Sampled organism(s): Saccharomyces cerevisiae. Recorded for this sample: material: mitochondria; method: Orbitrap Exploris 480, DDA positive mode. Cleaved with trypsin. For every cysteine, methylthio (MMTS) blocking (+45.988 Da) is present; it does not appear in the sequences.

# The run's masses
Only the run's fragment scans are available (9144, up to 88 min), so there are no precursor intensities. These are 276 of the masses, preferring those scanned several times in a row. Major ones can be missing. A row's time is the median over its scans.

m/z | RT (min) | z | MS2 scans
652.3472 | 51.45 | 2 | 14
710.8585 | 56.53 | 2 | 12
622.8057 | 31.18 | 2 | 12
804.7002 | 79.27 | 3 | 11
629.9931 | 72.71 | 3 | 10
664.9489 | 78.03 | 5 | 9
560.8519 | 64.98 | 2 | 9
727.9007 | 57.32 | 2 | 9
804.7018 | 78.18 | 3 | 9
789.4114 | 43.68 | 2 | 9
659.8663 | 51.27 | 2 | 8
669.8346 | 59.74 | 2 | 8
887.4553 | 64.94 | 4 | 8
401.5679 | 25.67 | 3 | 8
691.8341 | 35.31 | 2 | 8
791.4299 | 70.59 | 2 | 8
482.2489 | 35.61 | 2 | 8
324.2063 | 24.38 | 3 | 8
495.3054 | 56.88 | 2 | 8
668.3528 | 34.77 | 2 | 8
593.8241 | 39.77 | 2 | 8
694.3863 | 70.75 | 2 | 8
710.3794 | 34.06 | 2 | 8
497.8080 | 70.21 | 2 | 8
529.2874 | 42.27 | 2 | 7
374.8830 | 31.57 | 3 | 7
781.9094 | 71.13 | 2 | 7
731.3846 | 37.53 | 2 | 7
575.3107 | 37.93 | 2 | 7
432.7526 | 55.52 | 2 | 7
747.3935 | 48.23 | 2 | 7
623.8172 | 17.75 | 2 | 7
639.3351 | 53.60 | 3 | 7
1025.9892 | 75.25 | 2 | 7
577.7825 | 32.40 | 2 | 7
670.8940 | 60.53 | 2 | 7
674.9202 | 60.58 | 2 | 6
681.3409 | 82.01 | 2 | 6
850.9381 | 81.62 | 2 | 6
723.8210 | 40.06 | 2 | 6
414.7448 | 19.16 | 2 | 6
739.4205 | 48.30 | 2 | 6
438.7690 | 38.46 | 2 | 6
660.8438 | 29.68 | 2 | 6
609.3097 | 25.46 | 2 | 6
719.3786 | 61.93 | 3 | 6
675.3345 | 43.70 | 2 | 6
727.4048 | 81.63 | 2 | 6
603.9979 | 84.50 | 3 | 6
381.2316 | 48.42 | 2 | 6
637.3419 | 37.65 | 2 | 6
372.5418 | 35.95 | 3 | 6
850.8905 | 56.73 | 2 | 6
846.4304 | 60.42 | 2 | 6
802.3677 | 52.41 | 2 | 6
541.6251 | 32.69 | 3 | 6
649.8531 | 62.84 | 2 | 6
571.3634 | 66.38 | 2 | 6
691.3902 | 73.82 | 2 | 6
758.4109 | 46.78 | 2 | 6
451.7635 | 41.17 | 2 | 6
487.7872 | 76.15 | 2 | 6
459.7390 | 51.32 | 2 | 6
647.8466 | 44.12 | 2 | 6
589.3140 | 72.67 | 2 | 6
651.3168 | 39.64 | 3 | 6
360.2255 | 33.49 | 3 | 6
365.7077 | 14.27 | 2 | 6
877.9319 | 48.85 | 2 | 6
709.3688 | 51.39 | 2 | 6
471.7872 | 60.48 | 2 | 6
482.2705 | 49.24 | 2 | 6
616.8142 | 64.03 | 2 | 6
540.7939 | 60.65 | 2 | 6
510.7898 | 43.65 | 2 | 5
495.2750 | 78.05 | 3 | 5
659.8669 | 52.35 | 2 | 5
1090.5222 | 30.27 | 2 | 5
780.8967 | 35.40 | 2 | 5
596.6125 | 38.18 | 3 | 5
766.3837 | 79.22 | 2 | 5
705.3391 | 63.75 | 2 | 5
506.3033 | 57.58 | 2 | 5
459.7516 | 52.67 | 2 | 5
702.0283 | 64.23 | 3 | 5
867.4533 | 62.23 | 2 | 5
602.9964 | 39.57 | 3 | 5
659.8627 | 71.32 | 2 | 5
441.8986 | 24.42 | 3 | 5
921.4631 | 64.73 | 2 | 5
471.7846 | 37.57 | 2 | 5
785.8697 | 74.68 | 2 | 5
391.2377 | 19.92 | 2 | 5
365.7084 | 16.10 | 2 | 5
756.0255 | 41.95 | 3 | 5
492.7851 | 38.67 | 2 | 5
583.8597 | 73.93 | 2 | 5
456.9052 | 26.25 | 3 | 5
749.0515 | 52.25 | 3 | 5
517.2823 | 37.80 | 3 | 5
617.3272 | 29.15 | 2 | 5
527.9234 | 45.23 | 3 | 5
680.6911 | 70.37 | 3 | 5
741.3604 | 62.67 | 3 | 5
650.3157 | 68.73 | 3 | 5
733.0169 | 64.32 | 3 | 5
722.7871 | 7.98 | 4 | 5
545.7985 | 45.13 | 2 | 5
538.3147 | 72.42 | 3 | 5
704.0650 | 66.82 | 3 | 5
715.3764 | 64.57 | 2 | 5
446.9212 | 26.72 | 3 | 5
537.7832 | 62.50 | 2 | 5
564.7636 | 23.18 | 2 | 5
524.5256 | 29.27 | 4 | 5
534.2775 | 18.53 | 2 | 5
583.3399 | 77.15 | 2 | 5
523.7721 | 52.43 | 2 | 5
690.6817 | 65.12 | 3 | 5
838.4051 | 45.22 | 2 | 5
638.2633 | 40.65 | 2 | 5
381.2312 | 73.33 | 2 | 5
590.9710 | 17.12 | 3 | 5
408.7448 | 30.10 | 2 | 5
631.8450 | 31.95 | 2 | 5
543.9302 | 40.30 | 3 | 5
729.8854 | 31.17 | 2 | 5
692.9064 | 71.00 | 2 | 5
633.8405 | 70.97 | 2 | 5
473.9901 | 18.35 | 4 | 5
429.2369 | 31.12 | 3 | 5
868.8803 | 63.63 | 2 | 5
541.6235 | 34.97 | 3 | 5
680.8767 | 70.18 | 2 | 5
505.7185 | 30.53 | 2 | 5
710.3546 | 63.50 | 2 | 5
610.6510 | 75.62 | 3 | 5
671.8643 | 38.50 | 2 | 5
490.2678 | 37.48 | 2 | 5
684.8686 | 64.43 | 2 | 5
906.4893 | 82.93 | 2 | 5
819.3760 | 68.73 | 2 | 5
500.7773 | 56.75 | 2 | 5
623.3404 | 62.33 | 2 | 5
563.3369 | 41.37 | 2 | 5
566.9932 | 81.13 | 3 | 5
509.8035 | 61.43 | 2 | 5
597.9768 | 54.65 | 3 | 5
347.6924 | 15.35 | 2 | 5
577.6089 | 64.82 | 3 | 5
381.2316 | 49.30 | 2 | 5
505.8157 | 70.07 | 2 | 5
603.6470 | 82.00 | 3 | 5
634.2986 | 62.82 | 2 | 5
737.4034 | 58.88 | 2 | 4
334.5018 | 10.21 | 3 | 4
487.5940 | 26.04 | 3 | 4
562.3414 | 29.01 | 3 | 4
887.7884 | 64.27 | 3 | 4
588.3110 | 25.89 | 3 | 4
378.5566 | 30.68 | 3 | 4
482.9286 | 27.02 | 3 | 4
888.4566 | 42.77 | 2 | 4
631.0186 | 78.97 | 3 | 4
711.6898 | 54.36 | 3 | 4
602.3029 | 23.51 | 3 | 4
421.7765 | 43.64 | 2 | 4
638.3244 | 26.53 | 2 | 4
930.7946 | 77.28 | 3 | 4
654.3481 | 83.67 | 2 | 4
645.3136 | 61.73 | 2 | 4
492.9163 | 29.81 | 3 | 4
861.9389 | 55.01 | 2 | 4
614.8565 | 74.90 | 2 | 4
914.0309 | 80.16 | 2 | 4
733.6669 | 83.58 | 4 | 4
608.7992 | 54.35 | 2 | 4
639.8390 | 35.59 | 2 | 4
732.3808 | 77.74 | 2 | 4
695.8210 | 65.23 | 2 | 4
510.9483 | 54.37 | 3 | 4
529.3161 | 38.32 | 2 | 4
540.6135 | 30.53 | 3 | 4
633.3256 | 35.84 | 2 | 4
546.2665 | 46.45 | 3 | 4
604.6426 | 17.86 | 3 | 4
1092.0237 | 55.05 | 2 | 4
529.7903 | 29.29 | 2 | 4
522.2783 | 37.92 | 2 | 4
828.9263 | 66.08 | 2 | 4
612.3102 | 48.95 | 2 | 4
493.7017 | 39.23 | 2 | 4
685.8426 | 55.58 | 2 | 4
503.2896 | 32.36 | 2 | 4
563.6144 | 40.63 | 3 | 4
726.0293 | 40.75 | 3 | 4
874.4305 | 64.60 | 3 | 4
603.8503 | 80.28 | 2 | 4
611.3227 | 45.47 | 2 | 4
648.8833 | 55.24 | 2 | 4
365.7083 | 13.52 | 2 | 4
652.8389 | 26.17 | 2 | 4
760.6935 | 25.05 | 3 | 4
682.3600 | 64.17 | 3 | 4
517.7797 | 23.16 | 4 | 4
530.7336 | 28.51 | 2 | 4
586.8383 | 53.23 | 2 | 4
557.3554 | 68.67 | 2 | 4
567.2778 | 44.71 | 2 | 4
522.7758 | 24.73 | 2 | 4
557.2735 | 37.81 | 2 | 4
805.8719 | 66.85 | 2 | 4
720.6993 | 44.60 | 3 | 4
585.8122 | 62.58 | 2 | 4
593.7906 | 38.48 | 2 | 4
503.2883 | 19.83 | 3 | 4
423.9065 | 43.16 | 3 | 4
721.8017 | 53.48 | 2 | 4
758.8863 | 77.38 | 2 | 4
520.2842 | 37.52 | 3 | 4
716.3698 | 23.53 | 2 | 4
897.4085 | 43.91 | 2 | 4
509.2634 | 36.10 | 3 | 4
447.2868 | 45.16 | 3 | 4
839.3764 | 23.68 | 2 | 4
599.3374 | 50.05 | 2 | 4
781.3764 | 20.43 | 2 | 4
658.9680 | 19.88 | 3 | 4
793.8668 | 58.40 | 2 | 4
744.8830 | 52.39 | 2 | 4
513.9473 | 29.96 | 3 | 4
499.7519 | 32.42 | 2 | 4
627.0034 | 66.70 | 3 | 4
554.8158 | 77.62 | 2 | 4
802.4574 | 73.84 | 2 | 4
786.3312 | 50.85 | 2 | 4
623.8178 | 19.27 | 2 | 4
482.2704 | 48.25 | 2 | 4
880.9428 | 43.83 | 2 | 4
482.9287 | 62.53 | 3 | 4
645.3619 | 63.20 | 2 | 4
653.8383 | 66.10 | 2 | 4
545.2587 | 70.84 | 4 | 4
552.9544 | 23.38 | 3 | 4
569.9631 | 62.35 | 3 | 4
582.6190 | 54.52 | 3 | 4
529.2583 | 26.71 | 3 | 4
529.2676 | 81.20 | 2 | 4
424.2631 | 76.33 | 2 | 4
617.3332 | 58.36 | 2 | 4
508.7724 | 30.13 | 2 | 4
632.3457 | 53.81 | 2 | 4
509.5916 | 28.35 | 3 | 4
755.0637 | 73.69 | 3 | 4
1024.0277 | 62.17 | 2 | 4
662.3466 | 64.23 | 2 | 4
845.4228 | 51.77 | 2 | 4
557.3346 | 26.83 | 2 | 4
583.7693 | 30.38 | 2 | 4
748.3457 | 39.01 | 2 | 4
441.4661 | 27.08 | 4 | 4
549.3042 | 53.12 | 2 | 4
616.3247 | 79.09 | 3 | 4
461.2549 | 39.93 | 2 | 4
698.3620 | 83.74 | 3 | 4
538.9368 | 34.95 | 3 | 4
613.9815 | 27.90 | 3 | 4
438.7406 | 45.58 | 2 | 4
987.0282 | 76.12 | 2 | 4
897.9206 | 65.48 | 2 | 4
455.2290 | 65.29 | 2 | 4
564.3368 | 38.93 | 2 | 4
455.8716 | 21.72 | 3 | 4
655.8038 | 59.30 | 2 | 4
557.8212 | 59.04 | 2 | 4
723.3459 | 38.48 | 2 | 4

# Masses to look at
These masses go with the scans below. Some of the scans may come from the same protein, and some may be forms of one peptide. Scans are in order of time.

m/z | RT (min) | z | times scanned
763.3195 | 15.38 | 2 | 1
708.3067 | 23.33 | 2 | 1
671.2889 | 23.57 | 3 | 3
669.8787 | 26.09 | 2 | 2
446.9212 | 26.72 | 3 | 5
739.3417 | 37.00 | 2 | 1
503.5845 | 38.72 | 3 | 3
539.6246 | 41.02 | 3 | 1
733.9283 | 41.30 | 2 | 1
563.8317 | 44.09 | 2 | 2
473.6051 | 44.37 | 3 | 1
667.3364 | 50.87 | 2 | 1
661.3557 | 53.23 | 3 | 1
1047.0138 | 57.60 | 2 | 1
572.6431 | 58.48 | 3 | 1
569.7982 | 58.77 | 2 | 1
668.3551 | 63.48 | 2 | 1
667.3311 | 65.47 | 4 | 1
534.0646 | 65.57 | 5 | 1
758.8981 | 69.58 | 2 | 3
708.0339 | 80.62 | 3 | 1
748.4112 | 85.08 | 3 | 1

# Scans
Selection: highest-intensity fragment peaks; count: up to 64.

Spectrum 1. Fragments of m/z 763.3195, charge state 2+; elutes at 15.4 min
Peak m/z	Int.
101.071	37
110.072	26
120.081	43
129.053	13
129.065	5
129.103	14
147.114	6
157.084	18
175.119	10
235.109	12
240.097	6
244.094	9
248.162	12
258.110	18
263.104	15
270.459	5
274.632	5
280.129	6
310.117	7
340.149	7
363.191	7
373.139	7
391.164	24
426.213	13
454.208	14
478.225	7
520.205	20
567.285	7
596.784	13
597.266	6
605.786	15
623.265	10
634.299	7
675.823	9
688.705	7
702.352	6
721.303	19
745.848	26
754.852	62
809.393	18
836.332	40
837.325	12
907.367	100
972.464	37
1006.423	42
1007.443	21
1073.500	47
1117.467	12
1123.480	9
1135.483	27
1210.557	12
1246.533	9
Leading candidate: FDQEVADENDDTK [0.99]
Peak labels:
* 101.07 = imm(Q)
* 120.08 = imm(F)
* 129.10 = y1-18
* 147.11 = y1
* 235.11 = a2
* 240.10 = int. QE-18
* 244.09 = int. DQ
* 248.16 = y2
* 258.11 = int. QE
* 263.10 = b2
* 363.19 = y3
* 373.14 = int. DQE
* 391.16 = b3
* 478.23 = y4
* 520.21 = b4
* 623.27 = y11-18(2+)
* 721.30 = y6
* 836.33 = y7
* 907.37 = y8
* 1006.42 = y9
* 1117.47 = y10-18
* 1135.48 = y10
* 1246.53 = y11-17

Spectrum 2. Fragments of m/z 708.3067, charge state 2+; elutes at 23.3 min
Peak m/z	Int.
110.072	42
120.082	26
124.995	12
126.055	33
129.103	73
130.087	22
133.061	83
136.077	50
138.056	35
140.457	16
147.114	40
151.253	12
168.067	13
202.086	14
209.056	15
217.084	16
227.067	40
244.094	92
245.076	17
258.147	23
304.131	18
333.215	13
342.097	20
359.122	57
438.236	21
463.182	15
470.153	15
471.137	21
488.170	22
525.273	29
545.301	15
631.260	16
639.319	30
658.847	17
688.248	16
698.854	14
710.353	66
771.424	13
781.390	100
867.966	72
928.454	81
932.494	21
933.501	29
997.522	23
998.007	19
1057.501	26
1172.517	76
Leading candidate: DQDEFAANSYQK [0.99]
Peak labels:
* 120.08 = imm(F)
* 129.10 = y1-18
* 130.09 = y1-17
* 136.08 = imm(Y)
* 147.11 = y1
* 227.07 = b2-17
* 244.09 = b2
* 258.15 = y2-17
* 342.10 = b3-17
* 359.12 = b3
* 438.24 = y3
* 463.18 = int. DEFA
* 470.15 = b4-18
* 471.14 = b4-17
* 488.17 = b4
* 525.27 = y4
* 639.32 = y5
* 710.35 = y6
* 781.39 = y7
* 928.45 = y8
* 1057.50 = y9
* 1172.52 = y10

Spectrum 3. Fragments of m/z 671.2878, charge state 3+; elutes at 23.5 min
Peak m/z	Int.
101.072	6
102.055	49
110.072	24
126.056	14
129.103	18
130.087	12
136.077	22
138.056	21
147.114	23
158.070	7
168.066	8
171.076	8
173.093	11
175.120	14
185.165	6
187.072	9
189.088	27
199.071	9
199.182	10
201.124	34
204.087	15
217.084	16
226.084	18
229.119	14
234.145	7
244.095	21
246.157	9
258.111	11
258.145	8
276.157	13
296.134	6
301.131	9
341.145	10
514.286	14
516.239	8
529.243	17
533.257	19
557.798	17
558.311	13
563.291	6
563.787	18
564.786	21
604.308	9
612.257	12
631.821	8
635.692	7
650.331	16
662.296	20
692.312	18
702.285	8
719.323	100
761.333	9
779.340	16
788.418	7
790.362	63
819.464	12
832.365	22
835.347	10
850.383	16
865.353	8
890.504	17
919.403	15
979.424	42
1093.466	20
Leading candidate: DIYHYSAENEAGEQEEK [0.99]
Peak labels:
* 101.07 = imm(Q)
* 102.06 = imm(E)
* 110.07 = imm(H)
* 129.10 = y1-18
* 130.09 = y1-17
* 136.08 = imm(Y)
* 147.11 = y1
* 187.07 = int. GE
* 201.12 = a2
* 226.08 = int. EN-18
* 229.12 = b2
* 244.10 = int. EN
* 258.11 = int. EQ
* 258.15 = y2-18
* 276.16 = y2
* 301.13 = int. YH
* 529.24 = b4
* 533.26 = y4
* 662.30 = y5
* 692.31 = b5
* 719.32 = y6
* 761.33 = b6-18
* 779.34 = b6
* 790.36 = y7
* 832.37 = b7-18
* 850.38 = b7
* 919.40 = y8
* 979.42 = b8
* 1093.47 = b9

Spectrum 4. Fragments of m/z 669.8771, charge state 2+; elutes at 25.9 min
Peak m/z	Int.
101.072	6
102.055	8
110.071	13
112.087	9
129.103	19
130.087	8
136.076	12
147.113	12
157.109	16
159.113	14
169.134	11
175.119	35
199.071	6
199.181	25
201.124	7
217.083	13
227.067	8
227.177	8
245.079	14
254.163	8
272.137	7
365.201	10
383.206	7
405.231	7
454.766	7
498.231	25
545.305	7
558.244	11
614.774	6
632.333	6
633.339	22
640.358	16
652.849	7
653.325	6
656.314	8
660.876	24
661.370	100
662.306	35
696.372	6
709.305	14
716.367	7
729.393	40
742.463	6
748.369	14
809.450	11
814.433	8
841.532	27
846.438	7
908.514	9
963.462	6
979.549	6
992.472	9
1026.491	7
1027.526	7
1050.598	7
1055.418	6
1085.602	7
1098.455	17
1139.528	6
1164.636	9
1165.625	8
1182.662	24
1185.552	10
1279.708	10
Leading candidate: RPEDVVIVAANR [0.99]
Peak labels:
* 102.06 = imm(E)
* 112.09 = imm(R-17)
* 157.11 = y1-18
* 175.12 = y1
* 217.08 = int. ED-28
* 227.07 = int. ED-18
* 245.08 = int. ED
* 254.16 = b2
* 272.14 = y2-17
* 383.21 = b3
* 405.23 = b7(2+)
* 454.77 = b8(2+)
* 498.23 = b4
* 660.88 = parent-18(2+)
* 661.37 = parent-17(2+)
* 696.37 = b6
* 742.46 = y7
* 809.45 = b7
* 841.53 = y8
* 908.51 = b8
* 979.55 = b9
* 1050.60 = b10
* 1085.60 = y10
* 1164.64 = b11
* 1165.63 = y11-17
* 1182.66 = y11

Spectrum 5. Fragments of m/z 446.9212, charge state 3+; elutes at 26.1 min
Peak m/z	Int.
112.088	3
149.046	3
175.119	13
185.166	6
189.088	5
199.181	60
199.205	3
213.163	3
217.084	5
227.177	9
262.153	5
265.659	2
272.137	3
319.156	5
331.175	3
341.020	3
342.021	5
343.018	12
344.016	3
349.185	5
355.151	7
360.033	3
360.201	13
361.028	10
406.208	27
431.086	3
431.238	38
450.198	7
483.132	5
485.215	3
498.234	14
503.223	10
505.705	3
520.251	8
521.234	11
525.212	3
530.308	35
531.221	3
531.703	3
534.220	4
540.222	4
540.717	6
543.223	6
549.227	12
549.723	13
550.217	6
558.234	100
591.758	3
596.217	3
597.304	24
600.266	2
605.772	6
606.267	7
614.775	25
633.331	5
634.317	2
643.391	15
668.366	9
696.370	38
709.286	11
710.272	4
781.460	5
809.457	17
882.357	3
The same neutral mass as scan 4, at another charge and at about the same time. The peaks in common include scan 4's b4, b6, b7 and y1.
Leading candidate: RPEDVVIVAANR [0.99]
Peak labels:
* 112.09 = imm(R-17)
* 175.12 = y1
* 265.66 = y5(2+)
* 272.14 = y2-17
* 360.20 = y3
* 431.24 = y4
* 498.23 = b4
* 530.31 = y5
* 597.30 = b5
* 643.39 = y6
* 696.37 = b6
* 781.46 = a7
* 809.46 = b7

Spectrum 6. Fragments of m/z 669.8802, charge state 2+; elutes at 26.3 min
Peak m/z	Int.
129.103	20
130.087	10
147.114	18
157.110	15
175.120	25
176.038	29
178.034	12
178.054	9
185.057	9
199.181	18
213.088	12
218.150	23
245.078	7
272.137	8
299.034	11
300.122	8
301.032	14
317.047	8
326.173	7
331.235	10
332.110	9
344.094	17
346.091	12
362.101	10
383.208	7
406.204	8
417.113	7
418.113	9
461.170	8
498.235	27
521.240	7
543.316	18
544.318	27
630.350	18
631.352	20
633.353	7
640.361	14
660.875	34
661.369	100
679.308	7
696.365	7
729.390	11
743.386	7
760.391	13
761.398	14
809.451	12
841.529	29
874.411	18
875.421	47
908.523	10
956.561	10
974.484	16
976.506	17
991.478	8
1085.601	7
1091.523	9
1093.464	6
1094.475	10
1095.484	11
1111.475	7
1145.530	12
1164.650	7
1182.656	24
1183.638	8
Same neutral mass as scan 5, in a different charge state and at about the same time. Recurring here: that scan's b4, b6, b7 and y1.
Leading candidate: RPEDVVIVAANR [0.99]
Peak labels:
* 157.11 = y1-18
* 175.12 = y1
* 272.14 = y2-17
* 383.21 = b3
* 498.24 = b4
* 660.88 = parent-18(2+)
* 661.37 = parent-17(2+)
* 696.37 = b6
* 809.45 = b7
* 841.53 = y8
* 908.52 = b8
* 956.56 = y9
* 1085.60 = y10
* 1164.65 = b11
* 1182.66 = y11

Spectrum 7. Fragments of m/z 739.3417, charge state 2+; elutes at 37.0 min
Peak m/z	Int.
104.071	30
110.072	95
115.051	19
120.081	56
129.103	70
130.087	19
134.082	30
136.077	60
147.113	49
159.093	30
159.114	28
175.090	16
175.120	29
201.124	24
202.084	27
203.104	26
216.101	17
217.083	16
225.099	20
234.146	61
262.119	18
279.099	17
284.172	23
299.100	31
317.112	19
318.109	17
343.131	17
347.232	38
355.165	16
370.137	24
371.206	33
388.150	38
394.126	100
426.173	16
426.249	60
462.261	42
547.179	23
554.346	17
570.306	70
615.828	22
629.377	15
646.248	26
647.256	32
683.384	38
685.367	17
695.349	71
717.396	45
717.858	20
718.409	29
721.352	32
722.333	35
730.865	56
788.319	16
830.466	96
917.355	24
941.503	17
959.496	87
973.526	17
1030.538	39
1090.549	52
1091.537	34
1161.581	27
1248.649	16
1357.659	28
Leading candidate: GGSDAMEFIAQSHK [0.99]
Peak labels:
* 110.07 = imm(H)
* 115.05 = b2
* 120.08 = imm(F)
* 129.10 = y1-18
* 130.09 = y1-17
* 147.11 = y1
* 202.08 = b3
* 284.17 = y2
* 299.10 = b4-18
* 317.11 = b4
* 370.14 = b5-18
* 371.21 = y3
* 388.15 = b5
* 570.31 = y5
* 683.38 = y6
* 830.47 = y7
* 941.50 = y8-18
* 959.50 = y8
* 1090.55 = y9
* 1161.58 = y10

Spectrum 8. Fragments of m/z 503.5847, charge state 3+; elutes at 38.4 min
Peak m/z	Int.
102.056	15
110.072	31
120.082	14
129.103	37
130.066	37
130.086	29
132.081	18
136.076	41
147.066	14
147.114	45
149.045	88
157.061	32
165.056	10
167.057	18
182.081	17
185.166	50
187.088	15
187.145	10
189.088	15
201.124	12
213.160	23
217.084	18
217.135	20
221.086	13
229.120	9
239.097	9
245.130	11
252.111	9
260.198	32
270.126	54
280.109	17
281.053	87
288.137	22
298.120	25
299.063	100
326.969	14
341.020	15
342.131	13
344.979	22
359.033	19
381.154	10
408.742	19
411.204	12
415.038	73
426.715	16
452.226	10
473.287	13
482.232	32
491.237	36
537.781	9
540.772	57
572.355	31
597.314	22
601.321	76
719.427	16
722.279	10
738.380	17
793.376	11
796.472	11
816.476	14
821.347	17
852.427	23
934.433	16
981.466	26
Leading candidate: EWLVENHPDELK [0.99]
Peak labels:
* 102.06 = a1
* 110.07 = imm(H)
* 129.10 = y1-18
* 130.09 = y1-17
* 147.11 = y1
* 260.20 = y2
* 288.14 = a2
* 298.12 = b2-18
* 342.13 = int. PDE
* 381.15 = int. ENH
* 411.20 = b3-18
* 426.72 = y7(2+)
* 482.23 = y8-18(2+)
* 491.24 = y8(2+)
* 540.77 = y9(2+)
* 597.31 = y10(2+)
* 601.32 = y5
* 738.38 = y6
* 852.43 = y7
* 981.47 = y8

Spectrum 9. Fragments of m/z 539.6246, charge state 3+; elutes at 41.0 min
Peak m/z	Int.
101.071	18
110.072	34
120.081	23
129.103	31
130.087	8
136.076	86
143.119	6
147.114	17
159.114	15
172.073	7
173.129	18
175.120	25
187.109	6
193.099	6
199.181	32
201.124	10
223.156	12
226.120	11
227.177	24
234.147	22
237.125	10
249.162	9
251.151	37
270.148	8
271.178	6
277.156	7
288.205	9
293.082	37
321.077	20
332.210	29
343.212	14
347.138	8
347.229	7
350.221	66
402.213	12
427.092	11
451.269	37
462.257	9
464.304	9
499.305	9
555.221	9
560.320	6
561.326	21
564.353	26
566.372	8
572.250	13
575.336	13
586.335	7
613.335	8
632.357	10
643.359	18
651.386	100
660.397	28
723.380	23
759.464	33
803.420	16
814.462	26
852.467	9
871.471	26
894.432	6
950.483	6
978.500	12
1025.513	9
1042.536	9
Leading candidate: HLVPQGNGYSLYIR [0.99]
Peak labels:
* 101.07 = imm(Q)
* 110.07 = imm(H)
* 136.08 = imm(Y)
* 172.07 = int. GN
* 173.13 = int. SL-28
* 175.12 = y1
* 201.12 = int. SL
* 223.16 = a2
* 226.12 = int. PQ
* 249.16 = int. LY-28
* 251.15 = b2
* 271.18 = y2-17
* 277.16 = int. LY
* 288.21 = y2
* 332.21 = b3-18
* 350.22 = b3
* 402.21 = b8(2+)
* 451.27 = y3
* 564.35 = y4
* 575.34 = b5
* 632.36 = b6
* 651.39 = y5
* 803.42 = b8
* 871.47 = y7
* 1025.51 = y9-17
* 1042.54 = y9

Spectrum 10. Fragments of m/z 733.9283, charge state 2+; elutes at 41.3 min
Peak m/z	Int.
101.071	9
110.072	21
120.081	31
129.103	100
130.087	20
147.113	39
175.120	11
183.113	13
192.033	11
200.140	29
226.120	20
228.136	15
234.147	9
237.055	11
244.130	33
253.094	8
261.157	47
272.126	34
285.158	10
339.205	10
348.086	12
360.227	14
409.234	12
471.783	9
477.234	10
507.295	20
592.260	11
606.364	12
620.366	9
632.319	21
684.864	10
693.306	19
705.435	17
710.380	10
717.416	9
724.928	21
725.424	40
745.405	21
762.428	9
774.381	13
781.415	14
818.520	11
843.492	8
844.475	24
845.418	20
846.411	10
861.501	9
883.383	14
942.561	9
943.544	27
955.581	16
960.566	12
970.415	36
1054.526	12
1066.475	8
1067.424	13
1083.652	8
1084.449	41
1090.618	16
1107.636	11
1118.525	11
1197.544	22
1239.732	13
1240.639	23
Leading candidate: QVGVQHIVVFVNK [0.99]
Peak labels:
* 101.07 = a1
* 110.07 = imm(H)
* 120.08 = imm(F)
* 129.10 = y1-18
* 130.09 = y1-17
* 147.11 = y1
* 200.14 = a2
* 228.14 = b2
* 244.13 = y2-17
* 261.16 = y2
* 285.16 = b3
* 360.23 = y3
* 471.78 = b9-18(2+)
* 507.30 = y4
* 606.36 = y5
* 620.37 = y11(2+)
* 632.32 = b6-17
* 705.44 = y6
* 724.93 = parent-18(2+)
* 725.42 = parent-17(2+)
* 745.41 = b7-17
* 762.43 = b7
* 818.52 = y7
* 843.49 = b8-18
* 844.48 = b8-17
* 861.50 = b8
* 942.56 = b9-18
* 943.54 = b9-17
* 955.58 = y8
* 960.57 = b9
* 1090.62 = b10-17
* 1107.64 = b10
* 1239.73 = y11

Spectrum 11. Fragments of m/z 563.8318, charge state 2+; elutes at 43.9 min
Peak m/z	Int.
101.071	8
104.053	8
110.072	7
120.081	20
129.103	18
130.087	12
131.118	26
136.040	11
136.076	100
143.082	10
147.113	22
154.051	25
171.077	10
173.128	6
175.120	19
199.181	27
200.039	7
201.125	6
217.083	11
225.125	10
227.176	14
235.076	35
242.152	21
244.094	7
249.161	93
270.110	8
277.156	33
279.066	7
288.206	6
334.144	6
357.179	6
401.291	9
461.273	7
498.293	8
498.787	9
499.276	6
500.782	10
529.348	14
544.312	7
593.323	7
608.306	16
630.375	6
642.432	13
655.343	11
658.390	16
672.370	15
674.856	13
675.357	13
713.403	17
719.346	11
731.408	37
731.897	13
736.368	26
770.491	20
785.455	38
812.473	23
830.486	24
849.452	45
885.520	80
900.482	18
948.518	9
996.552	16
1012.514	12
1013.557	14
Leading candidate: LQDQLQLIR [0.99]
Peak labels:
* 101.07 = imm(Q)
* 175.12 = y1
* 225.13 = b2-17
* 242.15 = b2
* 288.21 = y2
* 357.18 = b3
* 401.29 = y3
* 498.29 = y8-18(2+)
* 529.35 = y4
* 642.43 = y5
* 770.49 = y6
* 885.52 = y7
* 996.55 = y8-17

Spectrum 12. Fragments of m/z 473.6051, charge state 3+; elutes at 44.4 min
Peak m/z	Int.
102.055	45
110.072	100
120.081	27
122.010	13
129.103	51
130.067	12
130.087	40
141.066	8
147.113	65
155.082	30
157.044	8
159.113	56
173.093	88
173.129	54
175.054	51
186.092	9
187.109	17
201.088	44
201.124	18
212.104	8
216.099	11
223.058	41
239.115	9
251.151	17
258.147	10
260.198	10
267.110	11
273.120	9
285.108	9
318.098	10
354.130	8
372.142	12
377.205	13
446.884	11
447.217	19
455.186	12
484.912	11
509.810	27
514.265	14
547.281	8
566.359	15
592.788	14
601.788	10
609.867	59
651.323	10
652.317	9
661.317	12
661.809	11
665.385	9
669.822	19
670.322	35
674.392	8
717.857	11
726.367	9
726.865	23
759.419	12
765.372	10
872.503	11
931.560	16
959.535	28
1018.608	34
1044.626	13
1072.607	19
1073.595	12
Leading candidate: AESLSSIRPAFIK [0.99]
Peak labels:
* 102.06 = imm(E)
* 120.08 = imm(F)
* 129.10 = y1-18
* 130.09 = y1-17
* 147.11 = y1
* 173.09 = a2
* 201.09 = b2
* 260.20 = y2
* 509.81 = y9(2+)
* 609.87 = y11(2+)
* 665.39 = y12-18(2+)
* 674.39 = y12(2+)
* 1018.61 = y9

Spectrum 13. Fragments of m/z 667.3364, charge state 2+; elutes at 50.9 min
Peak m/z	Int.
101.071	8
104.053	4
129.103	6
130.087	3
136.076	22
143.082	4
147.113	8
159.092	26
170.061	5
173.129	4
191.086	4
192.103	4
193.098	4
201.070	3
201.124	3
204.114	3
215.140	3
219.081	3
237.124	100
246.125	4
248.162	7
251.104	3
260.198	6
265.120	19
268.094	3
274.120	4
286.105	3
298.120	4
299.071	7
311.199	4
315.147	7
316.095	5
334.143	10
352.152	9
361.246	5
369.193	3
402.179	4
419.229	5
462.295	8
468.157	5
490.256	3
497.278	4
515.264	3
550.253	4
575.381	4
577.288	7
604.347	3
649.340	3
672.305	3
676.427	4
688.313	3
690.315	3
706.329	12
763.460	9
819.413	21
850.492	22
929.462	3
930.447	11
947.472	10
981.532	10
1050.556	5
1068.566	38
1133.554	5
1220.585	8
Leading candidate: ISWQIESDDLK [0.99]
Peak labels:
* 101.07 = imm(Q)
* 129.10 = y1-18
* 130.09 = y1-17
* 147.11 = y1
* 159.09 = imm(W)
* 173.13 = a2
* 201.12 = b2
* 260.20 = y2
* 369.19 = b3-18
* 402.18 = int. SWQ
* 490.26 = y4
* 515.26 = b4
* 577.29 = y5
* 688.31 = y6-18
* 706.33 = y6
* 819.41 = y7
* 929.46 = y8-18
* 930.45 = y8-17
* 947.47 = y8
* 1133.55 = y9
* 1220.59 = y10

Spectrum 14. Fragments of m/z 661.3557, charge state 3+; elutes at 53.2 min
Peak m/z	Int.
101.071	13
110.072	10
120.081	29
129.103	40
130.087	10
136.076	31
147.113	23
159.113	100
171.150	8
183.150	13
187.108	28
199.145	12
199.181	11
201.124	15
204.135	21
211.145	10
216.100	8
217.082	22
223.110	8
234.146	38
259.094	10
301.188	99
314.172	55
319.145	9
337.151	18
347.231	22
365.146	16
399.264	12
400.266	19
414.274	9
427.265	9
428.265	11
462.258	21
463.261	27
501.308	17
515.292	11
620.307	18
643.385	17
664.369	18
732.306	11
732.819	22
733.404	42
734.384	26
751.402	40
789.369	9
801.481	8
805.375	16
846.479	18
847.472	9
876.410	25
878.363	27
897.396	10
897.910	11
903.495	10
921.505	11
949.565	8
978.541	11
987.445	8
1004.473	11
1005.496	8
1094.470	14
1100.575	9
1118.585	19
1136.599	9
Leading candidate: KFNTEIIGTGGLSYSLPGK [0.99]
Peak labels:
* 120.08 = imm(F)
* 129.10 = y1-18
* 130.09 = y1-17
* 136.08 = imm(Y)
* 147.11 = y1
* 187.11 = y2-17
* 204.14 = y2
* 216.10 = int. GTG
* 301.19 = y3
* 414.27 = y4
* 501.31 = y5
* 620.31 = b5
* 664.37 = y6
* 751.40 = y7
* 846.48 = b7
* 903.50 = b8
* 921.51 = y9
* 1100.58 = b11-18
* 1118.59 = b11
* 1136.60 = y12

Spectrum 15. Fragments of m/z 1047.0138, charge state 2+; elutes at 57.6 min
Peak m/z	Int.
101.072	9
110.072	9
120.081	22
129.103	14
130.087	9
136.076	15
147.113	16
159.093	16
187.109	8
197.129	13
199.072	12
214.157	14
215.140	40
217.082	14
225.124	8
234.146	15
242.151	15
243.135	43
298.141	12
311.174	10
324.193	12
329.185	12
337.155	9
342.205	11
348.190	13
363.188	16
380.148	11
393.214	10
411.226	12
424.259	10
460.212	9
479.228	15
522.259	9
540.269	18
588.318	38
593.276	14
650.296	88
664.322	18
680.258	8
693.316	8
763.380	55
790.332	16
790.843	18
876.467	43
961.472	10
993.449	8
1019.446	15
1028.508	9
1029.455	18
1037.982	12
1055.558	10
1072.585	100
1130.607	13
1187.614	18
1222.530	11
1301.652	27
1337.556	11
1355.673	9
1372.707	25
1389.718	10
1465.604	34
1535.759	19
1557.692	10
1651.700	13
Leading candidate: EIVSEYANDPVLLGNMNSK [0.99]
Peak labels:
* 129.10 = y1-18
* 130.09 = y1-17
* 136.08 = imm(Y)
* 147.11 = y1
* 187.11 = int. VS
* 197.13 = int. PV
* 199.07 = int. SE-18
* 215.14 = a2
* 217.08 = int. SE
* 225.12 = b2-18
* 234.15 = y2
* 243.14 = b2
* 324.19 = b3-18
* 342.21 = b3
* 348.19 = y3
* 380.15 = int. SEY
* 411.23 = b4-18
* 479.23 = y4
* 540.27 = b5-18
* 593.28 = y5
* 650.30 = y6
* 763.38 = y7
* 876.47 = y8
* 1055.56 = y10-17
* 1072.59 = y10
* 1187.61 = y11
* 1301.65 = y12
* 1355.67 = y13-17
* 1372.71 = y13
* 1535.76 = y14
Further peaks fit a co-eluting peptide: QLSLWGADNDDDVSDVTDK/2 at m/z 1046.97, with b2 242.15, b3 329.19, y3 363.19, y6 664.32, y9 993.45, y14 1465.60

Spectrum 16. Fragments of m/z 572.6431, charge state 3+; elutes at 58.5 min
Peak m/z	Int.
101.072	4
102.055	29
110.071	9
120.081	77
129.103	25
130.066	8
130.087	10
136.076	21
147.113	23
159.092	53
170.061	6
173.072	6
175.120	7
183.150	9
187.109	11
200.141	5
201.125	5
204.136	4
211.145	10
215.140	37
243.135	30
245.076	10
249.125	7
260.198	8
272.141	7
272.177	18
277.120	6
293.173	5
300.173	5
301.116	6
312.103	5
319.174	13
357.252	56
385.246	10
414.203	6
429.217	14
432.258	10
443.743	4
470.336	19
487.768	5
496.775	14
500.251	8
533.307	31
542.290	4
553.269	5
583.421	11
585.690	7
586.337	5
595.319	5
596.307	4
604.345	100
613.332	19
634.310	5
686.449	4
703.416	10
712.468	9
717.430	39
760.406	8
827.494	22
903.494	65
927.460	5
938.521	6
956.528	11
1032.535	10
Leading candidate: AKNEGLFEDEILPIK [0.99]
Peak labels:
* 102.06 = imm(E)
* 120.08 = imm(F)
* 129.10 = y1-18
* 130.09 = y1-17
* 147.11 = y1
* 200.14 = b2
* 260.20 = y2
* 301.12 = int. NEG
* 357.25 = y3
* 414.20 = int. NEGL
* 470.34 = y4
* 500.25 = b5
* 583.42 = y5
* 595.32 = b6-18
* 596.31 = b6-17
* 613.33 = b6
* 712.47 = y6
* 760.41 = b7
* 827.49 = y7
* 938.52 = y8-18
* 956.53 = y8

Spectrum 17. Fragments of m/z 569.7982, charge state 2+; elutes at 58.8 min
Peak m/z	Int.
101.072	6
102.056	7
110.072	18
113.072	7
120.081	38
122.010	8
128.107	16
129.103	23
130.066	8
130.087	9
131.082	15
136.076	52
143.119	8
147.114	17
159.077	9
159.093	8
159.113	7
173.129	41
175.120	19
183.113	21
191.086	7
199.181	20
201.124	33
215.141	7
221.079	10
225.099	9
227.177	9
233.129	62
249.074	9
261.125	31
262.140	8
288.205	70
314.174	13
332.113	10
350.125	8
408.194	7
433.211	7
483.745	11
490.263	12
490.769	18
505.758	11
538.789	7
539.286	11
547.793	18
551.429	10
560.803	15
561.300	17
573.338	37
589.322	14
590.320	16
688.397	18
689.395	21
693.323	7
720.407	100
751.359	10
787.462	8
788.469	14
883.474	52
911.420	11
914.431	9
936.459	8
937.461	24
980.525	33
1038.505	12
Leading candidate: GTPYFGLDIR [0.99]
Peak labels:
* 120.08 = imm(F)
* 131.08 = a2
* 136.08 = imm(Y)
* 159.08 = b2
* 175.12 = y1
* 288.21 = y2
* 408.19 = int. PYF
* 433.21 = int. FGLD
* 490.77 = y8(2+)
* 573.34 = y5
* 720.41 = y6
* 883.47 = y7
* 980.53 = y8

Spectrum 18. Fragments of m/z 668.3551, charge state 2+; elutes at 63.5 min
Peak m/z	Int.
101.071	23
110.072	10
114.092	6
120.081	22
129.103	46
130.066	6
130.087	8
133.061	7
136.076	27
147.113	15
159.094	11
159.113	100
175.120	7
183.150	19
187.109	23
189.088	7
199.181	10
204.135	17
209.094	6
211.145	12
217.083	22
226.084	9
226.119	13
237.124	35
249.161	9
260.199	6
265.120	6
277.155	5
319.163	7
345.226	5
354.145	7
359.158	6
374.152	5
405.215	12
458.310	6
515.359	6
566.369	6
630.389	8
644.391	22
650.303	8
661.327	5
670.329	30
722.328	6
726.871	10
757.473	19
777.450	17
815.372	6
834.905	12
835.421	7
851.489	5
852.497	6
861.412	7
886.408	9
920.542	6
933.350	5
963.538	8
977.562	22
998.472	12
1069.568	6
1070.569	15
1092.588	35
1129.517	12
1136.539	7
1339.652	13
Leading candidate: DKDGYIWILGR [0.99]
Peak labels:
* 136.08 = imm(Y)
* 159.09 = imm(W)
* 175.12 = y1
* 226.12 = b2-18
* 345.23 = y3
* 359.16 = b3
* 458.31 = y4
* 644.39 = y5
* 757.47 = y6
* 920.54 = y7
* 977.56 = y8
* 1092.59 = y9

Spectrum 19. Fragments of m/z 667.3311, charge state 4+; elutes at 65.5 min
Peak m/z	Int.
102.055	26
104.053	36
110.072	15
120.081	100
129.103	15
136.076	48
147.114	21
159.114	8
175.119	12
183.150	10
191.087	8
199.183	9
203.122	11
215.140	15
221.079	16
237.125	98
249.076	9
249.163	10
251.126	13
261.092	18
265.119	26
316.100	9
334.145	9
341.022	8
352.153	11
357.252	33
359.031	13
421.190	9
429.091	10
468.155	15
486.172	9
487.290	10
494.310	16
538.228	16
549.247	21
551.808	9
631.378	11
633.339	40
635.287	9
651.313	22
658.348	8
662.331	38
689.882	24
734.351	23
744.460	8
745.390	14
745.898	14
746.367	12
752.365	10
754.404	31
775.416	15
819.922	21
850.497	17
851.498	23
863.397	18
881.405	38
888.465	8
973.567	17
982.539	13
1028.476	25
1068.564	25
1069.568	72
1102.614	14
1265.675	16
Leading candidate: VEHGDLTEFMEIYETQLHHPIK [0.99]
Peak labels:
* 102.06 = imm(E)
* 104.05 = imm(M)
* 110.07 = imm(H)
* 120.08 = imm(F)
* 129.10 = y1-18
* 136.08 = imm(Y)
* 147.11 = y1
* 215.14 = int. LT
* 261.09 = int. ME
* 357.25 = y3
* 487.29 = y8(2+)
* 494.31 = y4
* 538.23 = b5
* 551.81 = y9(2+)
* 631.38 = y5
* 633.34 = y10(2+)
* 651.31 = b6
* 689.88 = y11(2+)
* 734.35 = b7-18
* 744.46 = y6
* 745.39 = y12-18(2+)
* 745.90 = y12-17(2+)
* 752.37 = b7
* 754.40 = y12(2+)
* 819.92 = y13(2+)
* 863.40 = b8-18
* 881.41 = b8
* 973.57 = y8
* 1028.48 = b9
* 1102.61 = y9
* 1265.68 = y10

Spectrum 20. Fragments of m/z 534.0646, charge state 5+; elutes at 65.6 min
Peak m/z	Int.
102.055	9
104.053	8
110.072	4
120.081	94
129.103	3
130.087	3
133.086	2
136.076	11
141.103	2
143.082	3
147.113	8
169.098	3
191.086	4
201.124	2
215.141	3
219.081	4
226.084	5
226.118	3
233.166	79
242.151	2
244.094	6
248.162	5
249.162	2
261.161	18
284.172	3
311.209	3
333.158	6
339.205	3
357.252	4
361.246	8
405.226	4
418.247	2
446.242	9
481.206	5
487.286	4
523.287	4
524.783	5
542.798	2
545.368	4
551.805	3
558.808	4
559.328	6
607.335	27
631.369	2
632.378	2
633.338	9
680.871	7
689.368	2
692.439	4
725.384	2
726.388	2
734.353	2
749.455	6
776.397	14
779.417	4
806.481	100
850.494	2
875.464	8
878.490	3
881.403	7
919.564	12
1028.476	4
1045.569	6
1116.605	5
Same neutral mass as scan 19, in a different charge state and at about the same time. Shared peaks include that scan's b8, b9, y1, y3, y5, y8(2+), y9(2+) and y10(2+).
Leading candidate: VEHGDLTEFMEIYETQLHHPIK [0.90]
Peak labels:
* 102.06 = imm(E)
* 104.05 = imm(M)
* 110.07 = imm(H)
* 120.08 = imm(F)
* 129.10 = y1-18
* 130.09 = y1-17
* 136.08 = imm(Y)
* 147.11 = y1
* 201.12 = a2
* 357.25 = y3
* 487.29 = y8(2+)
* 542.80 = y9-18(2+)
* 551.81 = y9(2+)
* 631.37 = y5
* 633.34 = y10(2+)
* 680.87 = y11-18(2+)
* 734.35 = b7-18
* 881.40 = b8
* 1028.48 = b9

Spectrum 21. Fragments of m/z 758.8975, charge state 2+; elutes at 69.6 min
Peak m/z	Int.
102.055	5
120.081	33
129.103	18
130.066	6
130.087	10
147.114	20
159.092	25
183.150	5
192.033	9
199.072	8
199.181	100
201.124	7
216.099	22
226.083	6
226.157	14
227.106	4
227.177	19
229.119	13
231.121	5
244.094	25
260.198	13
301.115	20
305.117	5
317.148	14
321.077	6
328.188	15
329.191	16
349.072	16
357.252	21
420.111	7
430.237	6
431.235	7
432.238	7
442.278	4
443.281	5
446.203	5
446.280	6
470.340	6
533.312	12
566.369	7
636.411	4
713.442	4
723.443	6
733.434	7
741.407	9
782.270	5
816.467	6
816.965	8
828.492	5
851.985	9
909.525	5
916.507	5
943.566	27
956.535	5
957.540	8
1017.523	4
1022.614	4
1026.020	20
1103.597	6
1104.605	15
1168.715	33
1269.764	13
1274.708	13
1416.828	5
Relative to scan 16, this peptide measures about 199.13 Da lighter. The peaks in common include scan 16's y1, y2, y3, y4 and y8.
Leading candidate: NEGLFEDEILPIK [0.99]
Peak labels:
* 102.06 = imm(E)
* 120.08 = imm(F)
* 129.10 = y1-18
* 130.09 = y1-17
* 147.11 = y1
* 216.10 = a2
* 226.08 = b2-18
* 244.09 = b2
* 260.20 = y2
* 301.12 = b3
* 357.25 = y3
* 470.34 = y4
* 956.54 = y8
* 1103.60 = y9

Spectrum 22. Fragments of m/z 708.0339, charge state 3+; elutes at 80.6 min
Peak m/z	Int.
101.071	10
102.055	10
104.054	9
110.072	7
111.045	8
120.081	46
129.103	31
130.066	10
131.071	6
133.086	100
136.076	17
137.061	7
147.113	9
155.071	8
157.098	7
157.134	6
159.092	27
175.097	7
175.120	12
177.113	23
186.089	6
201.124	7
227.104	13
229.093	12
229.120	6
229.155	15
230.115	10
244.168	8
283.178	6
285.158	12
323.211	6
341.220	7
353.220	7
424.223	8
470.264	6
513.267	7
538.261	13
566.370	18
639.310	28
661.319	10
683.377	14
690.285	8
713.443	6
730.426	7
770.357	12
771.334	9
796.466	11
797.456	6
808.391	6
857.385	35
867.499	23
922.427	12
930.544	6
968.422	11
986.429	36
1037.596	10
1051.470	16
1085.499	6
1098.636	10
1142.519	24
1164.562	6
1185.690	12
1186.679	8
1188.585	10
Leading candidate: VGQIDIGLALGVESMTNNYK [0.99]
Peak labels:
* 101.07 = imm(Q)
* 102.06 = imm(E)
* 104.05 = imm(M)
* 129.10 = a2
* 136.08 = imm(Y)
* 147.11 = y1
* 157.10 = b2
* 285.16 = b3
* 341.22 = int. ALGV
* 424.22 = y3
* 470.26 = int. QIDI
* 513.27 = b5
* 538.26 = y4
* 639.31 = y5
* 683.38 = b7
* 770.36 = y6
* 796.47 = b8
* 857.39 = y7
* 867.50 = b9
* 968.42 = y8-18
* 986.43 = y8
* 1037.60 = b11
* 1085.50 = y9
* 1142.52 = y10

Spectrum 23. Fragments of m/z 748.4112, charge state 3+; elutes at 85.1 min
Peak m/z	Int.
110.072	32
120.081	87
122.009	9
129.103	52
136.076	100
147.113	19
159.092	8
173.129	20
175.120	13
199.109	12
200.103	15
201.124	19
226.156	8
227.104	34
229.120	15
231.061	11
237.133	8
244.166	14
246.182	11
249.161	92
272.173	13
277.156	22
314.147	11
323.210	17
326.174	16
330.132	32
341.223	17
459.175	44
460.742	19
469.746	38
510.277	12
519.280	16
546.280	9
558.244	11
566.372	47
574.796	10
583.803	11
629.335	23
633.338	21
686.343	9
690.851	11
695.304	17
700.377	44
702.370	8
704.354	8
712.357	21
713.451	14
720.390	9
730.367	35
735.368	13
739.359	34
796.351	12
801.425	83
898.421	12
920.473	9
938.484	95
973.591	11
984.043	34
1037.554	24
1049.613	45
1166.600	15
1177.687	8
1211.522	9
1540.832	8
Leading candidate: YIAQNLESFKPIELGFFVK [0.90]
Peak labels:
* 120.08 = imm(F)
* 129.10 = y1-18
* 136.08 = imm(Y)
* 147.11 = y1
* 246.18 = y2
* 249.16 = a2
* 277.16 = b2
* 314.15 = int. AQN
* 686.34 = b6-17
* 984.04 = y17(2+)
* 1049.61 = y9
* 1177.69 = y10
* 1540.83 = y13

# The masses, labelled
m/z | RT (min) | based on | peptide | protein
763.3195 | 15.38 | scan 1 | FDQEVADENDDTK | STT4
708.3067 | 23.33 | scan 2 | DQDEFAANSYQK | POT1
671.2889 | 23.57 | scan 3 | DIYHYSAENEAGEQEEK | SEC1
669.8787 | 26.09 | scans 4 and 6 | RPEDVVIVAANR | POT1
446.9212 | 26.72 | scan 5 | RPEDVVIVAANR | POT1
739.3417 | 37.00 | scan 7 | GGSDAMEFIAQSHK | OCT1
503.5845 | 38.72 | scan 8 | EWLVENHPDELK | MRP51
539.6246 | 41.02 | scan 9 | HLVPQGNGYSLYIR | BAT1
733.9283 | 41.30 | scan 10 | QVGVQHIVVFVNK | TUF1
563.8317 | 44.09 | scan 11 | LQDQLQLIR | NCA2
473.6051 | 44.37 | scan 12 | AESLSSIRPAFIK | POT1
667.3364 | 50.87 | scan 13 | ISWQIESDDLK | AIM23
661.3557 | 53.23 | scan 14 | KFNTEIIGTGGLSYSLPGK | MRP51
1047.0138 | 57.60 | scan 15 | EIVSEYANDPVLLGNMNSK | AIM23
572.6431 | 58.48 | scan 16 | AKNEGLFEDEILPIK | POT1
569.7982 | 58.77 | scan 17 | GTPYFGLDIR | NPY1
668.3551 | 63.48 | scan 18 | DKDGYIWILGR | ACS1
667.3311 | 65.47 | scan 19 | VEHGDLTEFMEIYETQLHHPIK | NCA2
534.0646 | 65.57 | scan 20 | VEHGDLTEFMEIYETQLHHPIK | NCA2
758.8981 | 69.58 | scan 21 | NEGLFEDEILPIK | POT1
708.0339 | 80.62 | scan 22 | VGQIDIGLALGVESMTNNYK | POT1
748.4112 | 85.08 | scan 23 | YIAQNLESFKPIELGFFVK | SEC1

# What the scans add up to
- Scans 2, 4, 5, 6, 12, 16, 21 and 22: 6 peptides of 3-ketoacyl-CoA thiolase, peroxisomal (POT1, P27796). These scans cover residues 32-43, 141-160, 203-214, 218-232 and 251-263 of its 417 residues.
- Scans 3 and 23: 2 peptides of Protein transport protein SEC1 (SEC1, P30619). These scans cover residues 120-138 and 282-298 of its 724 residues.
- Scans 8 and 14: 2 peptides of Small ribosomal subunit protein bS1m (MRP51, Q02950). These scans cover residues 159-170 and 195-213 of its 344 residues.
- Scans 11, 19 and 20: 2 peptides of Nuclear control of ATPase protein 2 (NCA2, Q12374). These scans cover residues 47-55 and 429-450 of its 616 residues.
- Scans 13 and 15: 2 peptides of Altered inheritance of mitochondria protein 23, mitochondrial (AIM23, P47015). These scans cover residues 217-227 and 294-312 of its 356 residues.